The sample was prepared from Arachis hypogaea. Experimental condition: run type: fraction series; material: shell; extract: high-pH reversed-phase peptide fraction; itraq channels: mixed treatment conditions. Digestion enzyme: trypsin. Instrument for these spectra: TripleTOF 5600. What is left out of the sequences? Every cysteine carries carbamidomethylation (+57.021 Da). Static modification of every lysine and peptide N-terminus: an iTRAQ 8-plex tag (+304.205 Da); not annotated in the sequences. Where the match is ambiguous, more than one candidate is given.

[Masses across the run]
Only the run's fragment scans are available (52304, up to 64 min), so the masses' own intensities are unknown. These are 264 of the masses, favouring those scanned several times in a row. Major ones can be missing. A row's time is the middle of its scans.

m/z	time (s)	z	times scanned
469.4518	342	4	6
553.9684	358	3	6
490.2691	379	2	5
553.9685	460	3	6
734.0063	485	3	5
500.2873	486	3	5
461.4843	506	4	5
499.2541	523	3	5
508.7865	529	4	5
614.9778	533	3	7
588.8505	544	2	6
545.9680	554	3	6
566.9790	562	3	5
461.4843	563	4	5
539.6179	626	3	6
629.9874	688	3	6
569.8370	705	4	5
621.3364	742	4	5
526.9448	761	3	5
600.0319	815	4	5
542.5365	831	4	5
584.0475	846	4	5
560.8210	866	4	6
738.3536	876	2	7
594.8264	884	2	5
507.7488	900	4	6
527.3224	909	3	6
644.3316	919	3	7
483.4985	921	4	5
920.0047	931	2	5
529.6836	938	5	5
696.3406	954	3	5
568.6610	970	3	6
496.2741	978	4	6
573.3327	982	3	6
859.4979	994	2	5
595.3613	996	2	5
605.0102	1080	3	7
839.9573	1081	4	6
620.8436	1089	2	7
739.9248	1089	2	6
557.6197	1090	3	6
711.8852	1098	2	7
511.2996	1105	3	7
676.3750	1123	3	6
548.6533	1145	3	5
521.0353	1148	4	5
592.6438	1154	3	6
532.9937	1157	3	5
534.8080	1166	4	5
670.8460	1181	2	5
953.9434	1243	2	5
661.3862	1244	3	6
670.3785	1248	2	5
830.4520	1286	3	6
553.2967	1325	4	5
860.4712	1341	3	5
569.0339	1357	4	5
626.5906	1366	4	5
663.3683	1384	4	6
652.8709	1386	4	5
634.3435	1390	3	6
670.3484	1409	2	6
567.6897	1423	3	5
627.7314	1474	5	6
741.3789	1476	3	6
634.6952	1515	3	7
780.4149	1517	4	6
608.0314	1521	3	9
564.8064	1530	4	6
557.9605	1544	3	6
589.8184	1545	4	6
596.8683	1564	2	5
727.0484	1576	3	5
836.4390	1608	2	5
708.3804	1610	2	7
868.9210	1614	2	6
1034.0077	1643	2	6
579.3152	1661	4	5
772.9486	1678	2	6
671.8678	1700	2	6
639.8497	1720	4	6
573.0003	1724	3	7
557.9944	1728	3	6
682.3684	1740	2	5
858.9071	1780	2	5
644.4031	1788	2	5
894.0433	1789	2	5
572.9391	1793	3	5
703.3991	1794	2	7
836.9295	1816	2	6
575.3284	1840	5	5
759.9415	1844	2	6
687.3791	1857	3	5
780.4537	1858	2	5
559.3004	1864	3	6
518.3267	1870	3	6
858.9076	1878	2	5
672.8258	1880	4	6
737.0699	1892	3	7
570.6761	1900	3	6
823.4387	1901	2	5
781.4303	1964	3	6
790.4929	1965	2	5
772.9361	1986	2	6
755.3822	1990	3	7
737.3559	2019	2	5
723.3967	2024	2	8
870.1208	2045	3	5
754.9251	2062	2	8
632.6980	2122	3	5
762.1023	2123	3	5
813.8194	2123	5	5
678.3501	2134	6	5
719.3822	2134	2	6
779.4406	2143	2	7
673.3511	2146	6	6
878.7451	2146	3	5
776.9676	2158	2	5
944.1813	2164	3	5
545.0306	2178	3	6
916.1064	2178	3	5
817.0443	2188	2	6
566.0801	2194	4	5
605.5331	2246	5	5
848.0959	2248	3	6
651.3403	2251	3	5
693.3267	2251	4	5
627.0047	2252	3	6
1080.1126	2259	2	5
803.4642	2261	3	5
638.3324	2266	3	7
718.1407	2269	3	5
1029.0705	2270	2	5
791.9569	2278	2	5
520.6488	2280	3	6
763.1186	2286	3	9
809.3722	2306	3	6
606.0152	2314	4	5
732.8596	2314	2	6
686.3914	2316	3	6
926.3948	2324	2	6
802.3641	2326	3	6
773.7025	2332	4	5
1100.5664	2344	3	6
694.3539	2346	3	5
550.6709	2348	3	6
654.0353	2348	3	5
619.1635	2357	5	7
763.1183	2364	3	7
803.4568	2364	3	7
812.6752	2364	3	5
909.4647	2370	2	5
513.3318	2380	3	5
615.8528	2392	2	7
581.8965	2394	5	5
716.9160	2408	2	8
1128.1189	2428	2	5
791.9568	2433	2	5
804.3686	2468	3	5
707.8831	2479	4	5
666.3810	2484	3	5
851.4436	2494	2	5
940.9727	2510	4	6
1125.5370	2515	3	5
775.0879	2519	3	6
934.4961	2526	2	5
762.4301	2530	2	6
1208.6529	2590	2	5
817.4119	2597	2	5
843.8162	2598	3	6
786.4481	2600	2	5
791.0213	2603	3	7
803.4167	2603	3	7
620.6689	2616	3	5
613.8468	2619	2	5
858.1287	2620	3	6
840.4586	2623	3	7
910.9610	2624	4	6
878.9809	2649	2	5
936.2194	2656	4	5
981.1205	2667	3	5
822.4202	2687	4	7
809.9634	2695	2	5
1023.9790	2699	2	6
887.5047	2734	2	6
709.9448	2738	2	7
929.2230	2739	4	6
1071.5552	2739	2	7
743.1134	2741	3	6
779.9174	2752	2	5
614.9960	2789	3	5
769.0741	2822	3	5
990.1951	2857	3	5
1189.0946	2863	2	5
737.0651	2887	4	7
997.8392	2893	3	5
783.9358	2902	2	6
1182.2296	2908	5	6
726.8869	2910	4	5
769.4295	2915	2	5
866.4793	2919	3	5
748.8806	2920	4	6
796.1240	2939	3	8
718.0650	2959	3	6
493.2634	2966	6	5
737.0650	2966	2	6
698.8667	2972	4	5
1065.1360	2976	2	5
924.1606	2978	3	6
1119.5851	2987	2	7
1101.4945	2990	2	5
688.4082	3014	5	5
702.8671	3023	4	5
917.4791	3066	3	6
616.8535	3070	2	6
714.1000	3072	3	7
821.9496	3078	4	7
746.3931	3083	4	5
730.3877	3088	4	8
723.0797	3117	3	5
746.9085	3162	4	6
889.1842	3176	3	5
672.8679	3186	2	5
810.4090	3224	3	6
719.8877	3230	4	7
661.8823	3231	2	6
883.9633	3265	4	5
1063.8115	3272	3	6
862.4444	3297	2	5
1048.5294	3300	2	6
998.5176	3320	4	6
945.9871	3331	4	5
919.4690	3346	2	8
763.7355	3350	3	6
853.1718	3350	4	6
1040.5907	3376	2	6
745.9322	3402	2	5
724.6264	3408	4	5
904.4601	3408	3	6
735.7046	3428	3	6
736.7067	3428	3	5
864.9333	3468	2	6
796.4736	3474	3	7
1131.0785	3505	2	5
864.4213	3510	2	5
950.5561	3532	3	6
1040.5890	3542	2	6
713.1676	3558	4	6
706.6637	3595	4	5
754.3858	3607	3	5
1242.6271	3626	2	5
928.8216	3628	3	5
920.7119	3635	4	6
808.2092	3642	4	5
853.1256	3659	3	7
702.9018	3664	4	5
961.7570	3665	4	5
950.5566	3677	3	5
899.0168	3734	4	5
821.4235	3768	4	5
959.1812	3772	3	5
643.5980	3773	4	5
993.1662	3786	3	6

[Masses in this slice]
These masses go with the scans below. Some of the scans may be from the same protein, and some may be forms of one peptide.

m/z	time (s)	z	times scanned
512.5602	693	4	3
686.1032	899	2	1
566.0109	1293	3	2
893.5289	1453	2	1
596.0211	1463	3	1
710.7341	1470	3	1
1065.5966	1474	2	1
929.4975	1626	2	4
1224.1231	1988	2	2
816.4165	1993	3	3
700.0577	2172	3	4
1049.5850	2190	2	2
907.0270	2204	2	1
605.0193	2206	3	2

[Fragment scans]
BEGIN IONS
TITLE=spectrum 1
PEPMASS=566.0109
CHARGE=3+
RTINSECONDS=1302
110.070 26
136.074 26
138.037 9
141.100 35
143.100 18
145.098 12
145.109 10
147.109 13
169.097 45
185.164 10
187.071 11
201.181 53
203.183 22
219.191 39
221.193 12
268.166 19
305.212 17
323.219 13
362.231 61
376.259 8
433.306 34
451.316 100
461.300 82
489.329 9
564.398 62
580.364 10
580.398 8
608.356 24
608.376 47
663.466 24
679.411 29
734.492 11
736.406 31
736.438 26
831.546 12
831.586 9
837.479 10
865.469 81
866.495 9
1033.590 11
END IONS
Proposed peptides:
1. GVFAGEPAVIK	near certain, 99%
Source protein: Translocon-associated protein subunit beta (Ahy_A04g020632, A0A445DI61)
Peak identities: internal PA-CO = 141.100 | internal PA = 169.097 | internal GE = 187.071 | internal PAV = 268.166 | tag ion = 305.212 | b_1 = 362.231 | a_2 = 433.306 | y_1 = 451.316 | b_2 = 461.300 | y_2 = 564.398 | b_3 = 608.376 | y_3 = 663.466 | b_4 = 679.411 | b_5 = 736.438 | y_5 = 831.546 | a_6 = 837.479 | b_6 = 865.469

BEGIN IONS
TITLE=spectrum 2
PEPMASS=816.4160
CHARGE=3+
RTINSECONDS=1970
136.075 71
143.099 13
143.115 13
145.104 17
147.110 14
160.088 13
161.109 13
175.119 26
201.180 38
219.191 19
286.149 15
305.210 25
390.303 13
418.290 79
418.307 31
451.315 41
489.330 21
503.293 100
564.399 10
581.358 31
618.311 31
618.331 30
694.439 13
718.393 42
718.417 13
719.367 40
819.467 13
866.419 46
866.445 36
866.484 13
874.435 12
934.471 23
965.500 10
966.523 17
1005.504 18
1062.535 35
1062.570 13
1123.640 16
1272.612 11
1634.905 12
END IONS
Proposed peptides:
1. IANDTN[+0.9840]AGLGSYVFTN[+0.9840]SIQR	very likely, 95%
Source protein: Succinate-semialdehyde dehydrogenase (Ahy_A07g035935, A0A445CEU3)
Peak identities: imm Y = 136.075 | y_1 = 175.119 | y_2-NH3 = 286.149 | tag ion = 305.210 | a_1 = 390.303 | b_1 = 418.290 | b_2 = 489.330 | y_4 = 503.293 | y_5 = 618.311 | b_4 = 718.393 | y_6 = 719.367 | b_5 = 819.467 | y_7 = 866.445 | b_6 = 934.471 | y_8 = 965.500 | b_7 = 1005.504 | b_8 = 1062.535 | y_11 = 1272.612

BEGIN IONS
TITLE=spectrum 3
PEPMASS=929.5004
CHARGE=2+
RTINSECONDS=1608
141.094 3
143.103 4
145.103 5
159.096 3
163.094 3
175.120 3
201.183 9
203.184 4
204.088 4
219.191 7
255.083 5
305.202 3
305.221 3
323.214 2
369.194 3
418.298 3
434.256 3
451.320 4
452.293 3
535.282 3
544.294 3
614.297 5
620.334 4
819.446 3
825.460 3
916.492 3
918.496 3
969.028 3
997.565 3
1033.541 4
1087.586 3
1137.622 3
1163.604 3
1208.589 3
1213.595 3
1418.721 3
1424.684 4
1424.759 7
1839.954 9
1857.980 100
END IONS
Proposed peptides:
1. EGETVNVLVSYTSR	very likely, 90%
Source protein: Legume lectin domain-containing protein (Ahy_B09g098981, A0A444XSK8)
Peak identities: y_1 = 175.120 | b_1 = 434.256 | y_7 = 825.460 | b_7 = 1033.541 | y_10 = 1137.622 | y_13 = 1424.759

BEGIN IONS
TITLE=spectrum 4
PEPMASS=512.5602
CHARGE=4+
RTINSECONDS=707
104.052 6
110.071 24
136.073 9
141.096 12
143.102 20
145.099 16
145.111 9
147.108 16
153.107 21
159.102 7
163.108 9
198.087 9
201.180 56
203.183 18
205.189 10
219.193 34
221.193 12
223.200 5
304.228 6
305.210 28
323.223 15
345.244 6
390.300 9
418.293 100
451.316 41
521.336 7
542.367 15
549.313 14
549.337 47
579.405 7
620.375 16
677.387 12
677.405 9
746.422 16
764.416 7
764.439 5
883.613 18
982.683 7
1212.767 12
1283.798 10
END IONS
Proposed peptides:
1. LMAGSAETVKK	near certain, 99%
Source protein: Succinate-semialdehyde dehydrogenase (Ahy_A07g035935, A0A445CEU3)
Peak identities: imm M = 104.052 | tag ion = 305.210 | a_1 = 390.300 | b_1 = 418.293 | y_1 = 451.316 | a_2 = 521.336 | y_4^2 = 542.367 | b_2 = 549.337 | b_3 = 620.375 | b_4 = 677.387 | y_7-NH3^2 = 677.405 | b_5-H2O = 746.422 | b_5 = 764.416 | y_2 = 883.613 | y_3 = 982.683 | y_5 = 1212.767 | y_6 = 1283.798

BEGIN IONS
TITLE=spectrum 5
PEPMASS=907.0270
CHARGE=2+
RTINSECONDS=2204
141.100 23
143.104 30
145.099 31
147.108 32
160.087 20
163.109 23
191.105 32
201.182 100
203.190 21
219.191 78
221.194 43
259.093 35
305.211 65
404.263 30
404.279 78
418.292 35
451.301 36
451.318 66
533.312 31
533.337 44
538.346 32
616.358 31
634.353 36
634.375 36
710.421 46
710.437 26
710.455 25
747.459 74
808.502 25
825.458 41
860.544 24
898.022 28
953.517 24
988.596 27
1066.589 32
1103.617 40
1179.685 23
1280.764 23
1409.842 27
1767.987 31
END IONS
Proposed peptides:
1. VETLLQDATSK	near certain, 99%
Source protein: Succinate-semialdehyde dehydrogenase (Ahy_A07g035935, A0A445CEU3)
Peak identities: tag ion = 305.211 | b_1 = 404.279 | y_1 = 451.318 | y_2 = 538.346 | b_3-H2O = 616.358 | b_3 = 634.375 | y_4 = 710.437 | b_4 = 747.459 | y_5 = 825.458 | b_5 = 860.544 | parent-H2O^2 = 898.022 | y_6 = 953.517 | b_6 = 988.596 | y_7 = 1066.589 | b_7 = 1103.617 | y_8 = 1179.685

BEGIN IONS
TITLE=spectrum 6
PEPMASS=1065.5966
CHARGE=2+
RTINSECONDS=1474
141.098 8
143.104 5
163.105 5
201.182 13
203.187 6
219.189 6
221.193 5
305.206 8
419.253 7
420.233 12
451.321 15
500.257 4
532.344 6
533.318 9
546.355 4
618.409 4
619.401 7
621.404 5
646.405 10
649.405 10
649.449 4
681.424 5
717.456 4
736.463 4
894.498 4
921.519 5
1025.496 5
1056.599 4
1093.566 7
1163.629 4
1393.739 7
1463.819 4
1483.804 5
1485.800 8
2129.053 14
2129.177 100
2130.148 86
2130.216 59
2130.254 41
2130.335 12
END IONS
Proposed peptides:
1. N[+0.9840]LIFQGDSTISPTK	likely, 75%
Source protein: Legume lectin domain-containing protein (Ahy_B09g098981, A0A444XSK8), if the peptide is right
Peak identities: b_1 = 420.233 | y_1 = 451.321 | b_2 = 533.318 | a_3 = 618.409 | b_3 = 646.405 | y_3 = 649.405 | y_4 = 736.463 | b_5 = 921.519 | parent-H2O^2 = 1056.599 | b_7 = 1093.566

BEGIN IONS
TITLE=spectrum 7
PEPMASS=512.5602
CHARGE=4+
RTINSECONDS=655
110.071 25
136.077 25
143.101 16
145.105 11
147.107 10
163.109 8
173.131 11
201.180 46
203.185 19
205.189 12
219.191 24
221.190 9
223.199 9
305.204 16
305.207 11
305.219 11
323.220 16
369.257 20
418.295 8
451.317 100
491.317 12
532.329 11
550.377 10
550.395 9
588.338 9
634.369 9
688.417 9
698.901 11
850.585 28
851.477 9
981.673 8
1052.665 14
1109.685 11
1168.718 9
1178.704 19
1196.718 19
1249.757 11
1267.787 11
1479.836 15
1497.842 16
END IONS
Proposed peptides:
1. KLMAGSAETVK	near certain, 99%
Source protein: Succinate-semialdehyde dehydrogenase (Ahy_A07g035935, A0A445CEU3)
Peak identities: b_1^2 = 369.257 | y_1 = 451.317 | b_3^2 = 491.317 | y_2 = 550.377 | b_8^2 = 698.901 | b_2 = 850.585 | b_4 = 1052.665 | b_5 = 1109.685 | a_6 = 1168.718 | b_6-H2O = 1178.704 | b_6 = 1196.718 | b_9-H2O = 1479.836 | b_9 = 1497.842

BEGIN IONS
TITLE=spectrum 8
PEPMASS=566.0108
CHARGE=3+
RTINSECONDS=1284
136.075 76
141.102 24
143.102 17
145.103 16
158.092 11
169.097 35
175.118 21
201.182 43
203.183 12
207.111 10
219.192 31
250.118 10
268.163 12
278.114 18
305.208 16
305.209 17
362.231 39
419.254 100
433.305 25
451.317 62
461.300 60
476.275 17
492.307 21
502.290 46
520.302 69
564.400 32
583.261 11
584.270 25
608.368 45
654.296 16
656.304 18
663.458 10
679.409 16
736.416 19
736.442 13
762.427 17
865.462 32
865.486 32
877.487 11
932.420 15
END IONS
Same precursor as scan 1 and at about the same time. Shared peaks include scan 1's b_2, b_3, b_4, b_5, b_6, y_1, y_2 and y_3.
Proposed peptides:
1. GVFAGEPAVIK	near certain, 99%
Source protein: Translocon-associated protein subunit beta (Ahy_A04g020632, A0A445DI61)
Peak identities: internal PAV = 268.163 | tag ion = 305.209 | b_1 = 362.231 | a_2 = 433.305 | y_1 = 451.317 | b_2 = 461.300 | y_2 = 564.400 | b_3 = 608.368 | y_3 = 663.458 | b_4 = 679.409 | b_5 = 736.442 | b_6 = 865.462

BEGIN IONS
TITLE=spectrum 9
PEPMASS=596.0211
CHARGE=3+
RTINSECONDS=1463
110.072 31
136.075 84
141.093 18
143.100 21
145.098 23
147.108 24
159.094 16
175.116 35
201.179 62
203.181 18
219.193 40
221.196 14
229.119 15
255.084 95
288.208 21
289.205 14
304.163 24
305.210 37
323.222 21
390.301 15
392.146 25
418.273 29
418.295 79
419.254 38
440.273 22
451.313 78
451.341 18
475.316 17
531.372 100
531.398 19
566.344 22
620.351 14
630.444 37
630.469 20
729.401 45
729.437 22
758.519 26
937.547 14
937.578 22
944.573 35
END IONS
Proposed peptides:
1. ILVQEGIYDK	near certain, 99%
Source protein: Succinate-semialdehyde dehydrogenase (Ahy_A07g035935, A0A445CEU3)
Peak identities: imm Y = 136.075 | tag ion = 305.210 | a_1 = 390.301 | b_1 = 418.295 | y_1 = 451.313 | b_2 = 531.372 | y_2 = 566.344 | b_3 = 630.444 | y_3 = 729.401 | b_4 = 758.519 | b_6 = 944.573

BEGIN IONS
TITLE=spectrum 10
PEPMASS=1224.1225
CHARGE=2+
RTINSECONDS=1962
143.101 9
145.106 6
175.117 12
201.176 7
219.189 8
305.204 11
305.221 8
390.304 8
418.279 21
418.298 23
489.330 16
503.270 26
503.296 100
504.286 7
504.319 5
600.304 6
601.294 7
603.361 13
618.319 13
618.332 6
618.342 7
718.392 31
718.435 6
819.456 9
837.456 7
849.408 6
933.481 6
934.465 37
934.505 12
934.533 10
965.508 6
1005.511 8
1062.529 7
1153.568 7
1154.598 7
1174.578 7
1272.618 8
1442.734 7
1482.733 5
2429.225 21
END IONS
Same neutral mass as scan 2, at another charge and at about the same time. The peaks in common include that scan's b_6, b_7, b_8, y_1, y_4, y_5, y_8 and y_11.
Proposed peptides:
1. IANDTN[+0.9840]AGLGSYVFTN[+0.9840]SIQR	very likely, 85%
2. IANDTN[+0.9840]AGLGSYVFTNSIQ[+0.9840]R	long shot, 10%
Source protein: Succinate-semialdehyde dehydrogenase (Ahy_A07g035935, A0A445CEU3)
Peak identities (first sequence): y_1 = 175.117 | a_1 = 390.304 | b_1 = 418.298 | b_2 = 489.330 | y_4 = 503.296 | y_5-H2O = 600.304 | y_5-NH3 = 601.294 | y_5 = 618.319 | b_4 = 718.392 | b_5 = 819.456 | y_7-NH3 = 849.408 | b_6 = 934.465 | y_8 = 965.508 | b_7 = 1005.511 | b_8 = 1062.529 | y_11 = 1272.618 | y_13 = 1442.734 | b_12 = 1482.733

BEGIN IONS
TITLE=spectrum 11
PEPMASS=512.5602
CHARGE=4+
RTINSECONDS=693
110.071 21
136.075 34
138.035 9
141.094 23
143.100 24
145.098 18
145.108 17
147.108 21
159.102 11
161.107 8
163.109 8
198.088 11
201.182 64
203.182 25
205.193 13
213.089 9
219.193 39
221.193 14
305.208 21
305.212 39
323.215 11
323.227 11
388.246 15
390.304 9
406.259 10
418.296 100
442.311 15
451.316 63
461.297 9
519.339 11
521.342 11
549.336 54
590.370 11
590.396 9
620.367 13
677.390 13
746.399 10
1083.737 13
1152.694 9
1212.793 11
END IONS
The same precursor as scan 4 and at about the same time. Recurring here: that scan's b_1, b_2, b_3, b_4, y_1 and y_5.
Proposed peptides:
1. LMAGSAETVKK	near certain, 99%
Source protein: Succinate-semialdehyde dehydrogenase (Ahy_A07g035935, A0A445CEU3)
Peak identities: tag ion = 305.212 | a_1 = 390.304 | b_1 = 418.296 | y_2^2 = 442.311 | y_1 = 451.316 | a_2 = 521.342 | b_2 = 549.336 | b_3 = 620.367 | b_4 = 677.390 | y_4 = 1083.737 | y_5 = 1212.793

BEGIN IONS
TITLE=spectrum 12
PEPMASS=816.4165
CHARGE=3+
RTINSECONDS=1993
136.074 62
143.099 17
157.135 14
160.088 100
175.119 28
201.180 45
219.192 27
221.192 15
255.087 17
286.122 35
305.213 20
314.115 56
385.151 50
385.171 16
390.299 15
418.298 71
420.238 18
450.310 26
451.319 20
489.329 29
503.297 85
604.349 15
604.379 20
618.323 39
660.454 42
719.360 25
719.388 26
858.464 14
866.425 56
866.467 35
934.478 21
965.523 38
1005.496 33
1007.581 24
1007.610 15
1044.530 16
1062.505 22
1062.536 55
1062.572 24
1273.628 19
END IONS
Same precursor as scan 2 and at about the same time. A modification may sit on another residue here, which would move the fragments between the two sites. Shared peaks include scan 2's b_6, b_7, b_8, y_1, y_4, y_5, y_6 and y_7.
Proposed peptides:
1. IAN[+0.9840]DTNAGLGSYVFTN[+0.9840]SIQR	very likely, 90%
Source protein: Succinate-semialdehyde dehydrogenase (Ahy_A07g035935, A0A445CEU3)
Peak identities: imm Y = 136.074 | y_1 = 175.119 | tag ion = 305.213 | a_1 = 390.299 | b_1 = 418.298 | b_2 = 489.329 | y_4 = 503.297 | b_3 = 604.349 | y_5 = 618.323 | y_6 = 719.360 | b_4 = 719.388 | y_7 = 866.425 | b_6 = 934.478 | y_8 = 965.523 | b_7 = 1005.496 | b_8-H2O = 1044.530 | b_8 = 1062.536

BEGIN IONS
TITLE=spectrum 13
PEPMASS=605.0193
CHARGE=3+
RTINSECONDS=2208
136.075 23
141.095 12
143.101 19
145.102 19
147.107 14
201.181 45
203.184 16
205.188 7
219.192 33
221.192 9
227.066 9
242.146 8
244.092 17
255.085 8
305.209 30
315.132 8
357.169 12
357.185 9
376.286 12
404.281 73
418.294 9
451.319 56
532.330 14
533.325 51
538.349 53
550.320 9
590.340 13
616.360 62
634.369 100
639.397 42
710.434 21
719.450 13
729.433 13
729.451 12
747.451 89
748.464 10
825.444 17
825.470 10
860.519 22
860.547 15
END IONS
Same neutral mass as scan 5, at another charge and at about the same time. Recurring here: that scan's b_1, b_3, b_4, b_5, y_1, y_2, y_4 and y_5.
Proposed peptides:
1. VETLLQDATSK	near certain, 99%
Source protein: Succinate-semialdehyde dehydrogenase (Ahy_A07g035935, A0A445CEU3)
Peak identities: internal QD = 244.092 | internal QDA = 315.132 | a_1 = 376.286 | b_1 = 404.281 | y_1 = 451.319 | b_2 = 533.325 | y_2 = 538.349 | y_8^2 = 590.340 | b_3-H2O = 616.360 | b_3 = 634.369 | y_3 = 639.397 | y_4 = 710.434 | b_4-H2O = 729.451 | b_4 = 747.451 | y_5 = 825.470 | b_5 = 860.547

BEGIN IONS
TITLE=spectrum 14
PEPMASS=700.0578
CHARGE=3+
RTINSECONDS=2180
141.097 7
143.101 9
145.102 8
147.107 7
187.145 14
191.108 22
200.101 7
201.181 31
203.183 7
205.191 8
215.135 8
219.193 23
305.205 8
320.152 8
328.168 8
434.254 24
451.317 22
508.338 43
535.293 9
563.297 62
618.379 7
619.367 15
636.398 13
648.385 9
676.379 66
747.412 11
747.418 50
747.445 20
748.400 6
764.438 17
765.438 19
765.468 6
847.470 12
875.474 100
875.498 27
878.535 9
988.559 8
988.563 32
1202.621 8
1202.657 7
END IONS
Proposed peptides:
1. EELAQLMTLEQGK	near certain, 99%
Source protein: Succinate-semialdehyde dehydrogenase (Ahy_A07g035935, A0A445CEU3)
Peak identities: internal AQ = 200.101 | b_1 = 434.254 | y_1 = 451.317 | y_2 = 508.338 | b_2 = 563.297 | y_3-NH3 = 619.367 | y_3 = 636.398 | a_3 = 648.385 | b_3 = 676.379 | b_4 = 747.418 | y_4 = 765.438 | b_5 = 875.474 | b_6 = 988.563

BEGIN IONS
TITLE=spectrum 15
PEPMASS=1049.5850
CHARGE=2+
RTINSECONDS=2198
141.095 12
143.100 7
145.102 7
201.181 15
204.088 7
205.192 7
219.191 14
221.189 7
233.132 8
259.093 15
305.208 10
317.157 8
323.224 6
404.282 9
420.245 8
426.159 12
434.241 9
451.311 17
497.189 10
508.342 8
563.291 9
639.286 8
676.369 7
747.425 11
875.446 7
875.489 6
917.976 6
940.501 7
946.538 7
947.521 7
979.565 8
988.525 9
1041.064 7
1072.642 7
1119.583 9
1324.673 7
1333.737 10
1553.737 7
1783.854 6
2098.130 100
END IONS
Same neutral mass as scan 14, in a different charge state and at about the same time. Recurring here: that scan's b_2, b_3, b_4, b_5, y_1 and y_2.
Proposed peptides:
1. EELAQLMTLEQGK	near certain, 99%
Source protein: Succinate-semialdehyde dehydrogenase (Ahy_A07g035935, A0A445CEU3)
Peak identities: tag ion = 305.208 | y_1 = 451.311 | y_2 = 508.342 | b_2 = 563.291 | b_3 = 676.369 | b_4 = 747.425 | b_5 = 875.489 | y_6 = 979.565 | parent-NH3^2 = 1041.064 | b_7 = 1119.583 | b_9 = 1333.737

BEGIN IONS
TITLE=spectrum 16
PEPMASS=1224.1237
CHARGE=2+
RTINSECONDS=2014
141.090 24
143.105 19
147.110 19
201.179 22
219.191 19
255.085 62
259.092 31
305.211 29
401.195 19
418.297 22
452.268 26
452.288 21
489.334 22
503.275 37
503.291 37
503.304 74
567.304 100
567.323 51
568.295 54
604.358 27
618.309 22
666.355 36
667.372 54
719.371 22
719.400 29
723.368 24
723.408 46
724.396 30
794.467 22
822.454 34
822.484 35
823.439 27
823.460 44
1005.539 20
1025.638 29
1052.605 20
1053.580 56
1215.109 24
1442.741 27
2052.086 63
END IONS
The same precursor as scan 10. A modification may sit on another residue here, which would move the fragments between the two sites. The peaks in common include that scan's b_1, b_2, y_4, y_5 and y_13.
Proposed peptides:
1. IAN[+0.9840]DTNAGLGSYVFTN[+0.9840]SIQR	very likely, 85%
Source protein: Succinate-semialdehyde dehydrogenase (Ahy_A07g035935, A0A445CEU3)
Peak identities: tag ion = 305.211 | b_1 = 418.297 | b_2 = 489.334 | y_4 = 503.291 | b_3 = 604.358 | y_5 = 618.309 | y_6 = 719.371 | b_4 = 719.400 | parent-H2O^2 = 1215.109 | y_13 = 1442.741

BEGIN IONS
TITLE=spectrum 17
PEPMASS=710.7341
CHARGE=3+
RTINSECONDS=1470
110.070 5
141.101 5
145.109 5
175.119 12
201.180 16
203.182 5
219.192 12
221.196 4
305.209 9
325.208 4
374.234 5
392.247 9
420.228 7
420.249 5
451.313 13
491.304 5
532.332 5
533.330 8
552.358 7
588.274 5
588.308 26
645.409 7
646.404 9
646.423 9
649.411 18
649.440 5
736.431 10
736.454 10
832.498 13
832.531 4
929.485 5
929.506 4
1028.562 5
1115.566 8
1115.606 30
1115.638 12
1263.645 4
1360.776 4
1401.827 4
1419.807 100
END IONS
Proposed peptides:
1. N[+0.9840]LIFQGDSTISPTK	toss-up, 40%
2. NLIFQ[+0.9840]GDSTISPTK	long shot, 20%
3. NLIFQGDSTISPTK isolated at M+1	long shot, 15%
Source protein: Legume lectin domain-containing protein (Ahy_B09g098981, A0A444XSK8), if the peptide is right
Peak identities (first sequence): tag ion = 305.209 | y_3^2 = 325.208 | a_1 = 392.247 | b_1 = 420.228 | y_1 = 451.313 | b_2 = 533.330 | y_2 = 552.358 | b_3 = 646.404 | y_3 = 649.411 | y_4 = 736.454 | y_5-NH3 = 832.498 | b_9-H2O = 1263.645

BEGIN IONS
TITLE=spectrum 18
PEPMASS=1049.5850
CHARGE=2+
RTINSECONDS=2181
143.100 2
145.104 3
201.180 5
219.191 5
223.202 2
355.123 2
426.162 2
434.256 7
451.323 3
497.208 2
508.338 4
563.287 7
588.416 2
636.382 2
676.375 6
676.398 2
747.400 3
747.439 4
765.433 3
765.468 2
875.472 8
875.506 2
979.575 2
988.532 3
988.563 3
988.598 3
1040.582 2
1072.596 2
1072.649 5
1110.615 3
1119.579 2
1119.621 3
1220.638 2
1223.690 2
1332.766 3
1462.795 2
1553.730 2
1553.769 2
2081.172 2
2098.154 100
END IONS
Same precursor as scan 15 and at about the same time. Recurring here: scan 15's b_2, b_3, b_5, y_2 and y_6.
Proposed peptides:
1. EELAQLMTLEQGK	near certain, 99%
Source protein: Succinate-semialdehyde dehydrogenase (Ahy_A07g035935, A0A445CEU3)
Peak identities: b_1 = 434.256 | y_1 = 451.323 | y_2 = 508.338 | b_2 = 563.287 | b_3 = 676.375 | y_4-H2O = 747.439 | y_4 = 765.433 | b_5 = 875.472 | y_6 = 979.575 | b_6 = 988.563 | parent-H2O^2 = 1040.582 | y_7 = 1110.615 | b_7 = 1119.621 | b_8 = 1220.638 | y_8 = 1223.690 | b_10 = 1462.795 | parent = 2098.154

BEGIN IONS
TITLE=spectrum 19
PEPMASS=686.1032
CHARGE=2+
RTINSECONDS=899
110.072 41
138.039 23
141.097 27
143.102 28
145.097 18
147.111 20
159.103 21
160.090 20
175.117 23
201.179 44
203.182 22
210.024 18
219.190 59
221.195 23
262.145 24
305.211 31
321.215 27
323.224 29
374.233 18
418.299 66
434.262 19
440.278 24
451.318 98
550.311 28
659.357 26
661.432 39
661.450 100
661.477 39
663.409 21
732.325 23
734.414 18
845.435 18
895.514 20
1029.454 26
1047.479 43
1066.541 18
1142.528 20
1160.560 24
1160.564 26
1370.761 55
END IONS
Proposed peptides: none found

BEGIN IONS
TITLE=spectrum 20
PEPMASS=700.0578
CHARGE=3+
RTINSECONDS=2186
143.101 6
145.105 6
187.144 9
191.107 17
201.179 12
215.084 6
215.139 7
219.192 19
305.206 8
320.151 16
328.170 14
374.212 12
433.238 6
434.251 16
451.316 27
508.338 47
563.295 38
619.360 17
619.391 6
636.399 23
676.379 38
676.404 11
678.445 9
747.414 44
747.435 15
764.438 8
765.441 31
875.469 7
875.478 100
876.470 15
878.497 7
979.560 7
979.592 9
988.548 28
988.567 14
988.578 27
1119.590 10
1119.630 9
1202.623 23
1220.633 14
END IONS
Same precursor as scan 14 and at about the same time. The peaks in common include scan 14's b_3, b_4, b_5, b_6, y_1, y_2, y_3 and y_4.
Proposed peptides:
1. EELAQLMTLEQGK	near certain, 99%
Source protein: Succinate-semialdehyde dehydrogenase (Ahy_A07g035935, A0A445CEU3)
Peak identities: internal TL-CO = 187.144 | internal TL = 215.139 | y_4-H2O^2 = 374.212 | b_1 = 434.251 | y_1 = 451.316 | y_2 = 508.338 | b_2 = 563.295 | y_3-NH3 = 619.360 | y_3 = 636.399 | b_3 = 676.379 | b_4 = 747.414 | y_4-H2O = 747.435 | y_4 = 765.441 | b_5 = 875.478 | y_6 = 979.560 | b_6 = 988.567 | b_7 = 1119.590 | b_8-H2O = 1202.623 | b_8 = 1220.633

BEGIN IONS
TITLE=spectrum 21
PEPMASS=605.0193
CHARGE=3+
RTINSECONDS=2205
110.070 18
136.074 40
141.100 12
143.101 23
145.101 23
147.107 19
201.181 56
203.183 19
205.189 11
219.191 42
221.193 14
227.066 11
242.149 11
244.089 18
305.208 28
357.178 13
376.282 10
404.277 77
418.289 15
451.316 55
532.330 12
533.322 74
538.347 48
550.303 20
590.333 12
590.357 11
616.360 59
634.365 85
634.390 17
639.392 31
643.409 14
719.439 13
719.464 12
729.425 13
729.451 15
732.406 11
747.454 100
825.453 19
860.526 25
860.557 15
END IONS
Same precursor as scan 13 and at about the same time. Shared peaks include scan 13's b_1, b_2, b_3, b_4, y_1, y_2, y_3 and y_5.
Proposed peptides:
1. VETLLQDATSK	near certain, 99%
Source protein: Succinate-semialdehyde dehydrogenase (Ahy_A07g035935, A0A445CEU3)
Peak identities: internal LQ = 242.149 | internal QD = 244.089 | tag ion = 305.208 | a_1 = 376.282 | b_1 = 404.277 | y_1 = 451.316 | b_2 = 533.322 | y_2 = 538.347 | y_8^2 = 590.357 | b_3-H2O = 616.360 | b_3 = 634.365 | y_3 = 639.392 | b_4-H2O = 729.451 | b_4 = 747.454 | y_5 = 825.453 | b_5 = 860.526

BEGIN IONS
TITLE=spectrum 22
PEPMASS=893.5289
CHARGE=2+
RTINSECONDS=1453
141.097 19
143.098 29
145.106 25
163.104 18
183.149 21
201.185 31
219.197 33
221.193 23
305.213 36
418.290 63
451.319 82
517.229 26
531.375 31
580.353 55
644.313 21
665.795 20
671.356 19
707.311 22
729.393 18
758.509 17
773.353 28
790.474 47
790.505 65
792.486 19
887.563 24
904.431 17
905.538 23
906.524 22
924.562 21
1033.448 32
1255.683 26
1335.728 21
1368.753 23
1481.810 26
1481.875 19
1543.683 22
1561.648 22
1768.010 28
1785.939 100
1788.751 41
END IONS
The same neutral mass as scan 9, in a different charge state and at about the same time. Recurring here: scan 9's b_1, b_2, b_4, y_1 and y_3.
Proposed peptides:
1. ILVQEGIYDK	near certain, 99%
Source protein: Succinate-semialdehyde dehydrogenase (Ahy_A07g035935, A0A445CEU3)
Peak identities: tag ion = 305.213 | b_1 = 418.290 | y_1 = 451.319 | b_2 = 531.375 | y_3 = 729.393 | b_4 = 758.509 | b_5 = 887.563 | y_8 = 1255.683 | b_9 = 1335.728 | y_9 = 1368.753

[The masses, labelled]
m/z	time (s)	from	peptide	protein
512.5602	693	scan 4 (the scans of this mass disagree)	LMAGSAETVKK	Succinate-semialdehyde dehydrogenase (A0A445CEU3)
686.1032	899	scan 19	unknown	-
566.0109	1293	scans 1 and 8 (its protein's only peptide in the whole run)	GVFAGEPAVIK	Translocon-associated protein subunit beta (A0A445DI61) (rests on one peptide)
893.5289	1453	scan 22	ILVQEGIYDK	Succinate-semialdehyde dehydrogenase (A0A445CEU3)
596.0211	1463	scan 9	ILVQEGIYDK	Succinate-semialdehyde dehydrogenase (A0A445CEU3)
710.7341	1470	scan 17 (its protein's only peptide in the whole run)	N[+0.9840]LIFQGDSTISPTK (only a guess)	Legume lectin domain-containing protein (A0A444XSK8), if the peptide is right (rests on one peptide)
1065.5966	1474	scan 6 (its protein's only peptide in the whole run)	N[+0.9840]LIFQGDSTISPTK (uncertain)	Legume lectin domain-containing protein (A0A444XSK8), if the peptide is right (rests on one peptide)
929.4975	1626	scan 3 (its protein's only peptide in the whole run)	EGETVNVLVSYTSR	Legume lectin domain-containing protein (A0A444XSK8) (rests on one peptide)
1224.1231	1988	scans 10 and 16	IANDTN[+0.9840]AGLGSYVFTN[+0.9840]SIQR (site uncertain)	Succinate-semialdehyde dehydrogenase (A0A445CEU3)
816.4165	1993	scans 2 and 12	IANDTN[+0.9840]AGLGSYVFTN[+0.9840]SIQR	Succinate-semialdehyde dehydrogenase (A0A445CEU3)
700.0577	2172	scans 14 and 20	EELAQLMTLEQGK	Succinate-semialdehyde dehydrogenase (A0A445CEU3)
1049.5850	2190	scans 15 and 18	EELAQLMTLEQGK	Succinate-semialdehyde dehydrogenase (A0A445CEU3)
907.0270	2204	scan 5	VETLLQDATSK	Succinate-semialdehyde dehydrogenase (A0A445CEU3)
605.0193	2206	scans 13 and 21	VETLLQDATSK	Succinate-semialdehyde dehydrogenase (A0A445CEU3)

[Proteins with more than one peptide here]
- Scans 2, 4, 5, 7, 9, 10, 11, 12, 13, 14, 15, 16, 18, 20, 21 and 22: 6 peptides of Succinate-semialdehyde dehydrogenase (Ahy_A07g035935, A0A445CEU3). These scans cover residues 141-153, 293-304, 348-357, 393-403 and 459-478 of its 539 residues.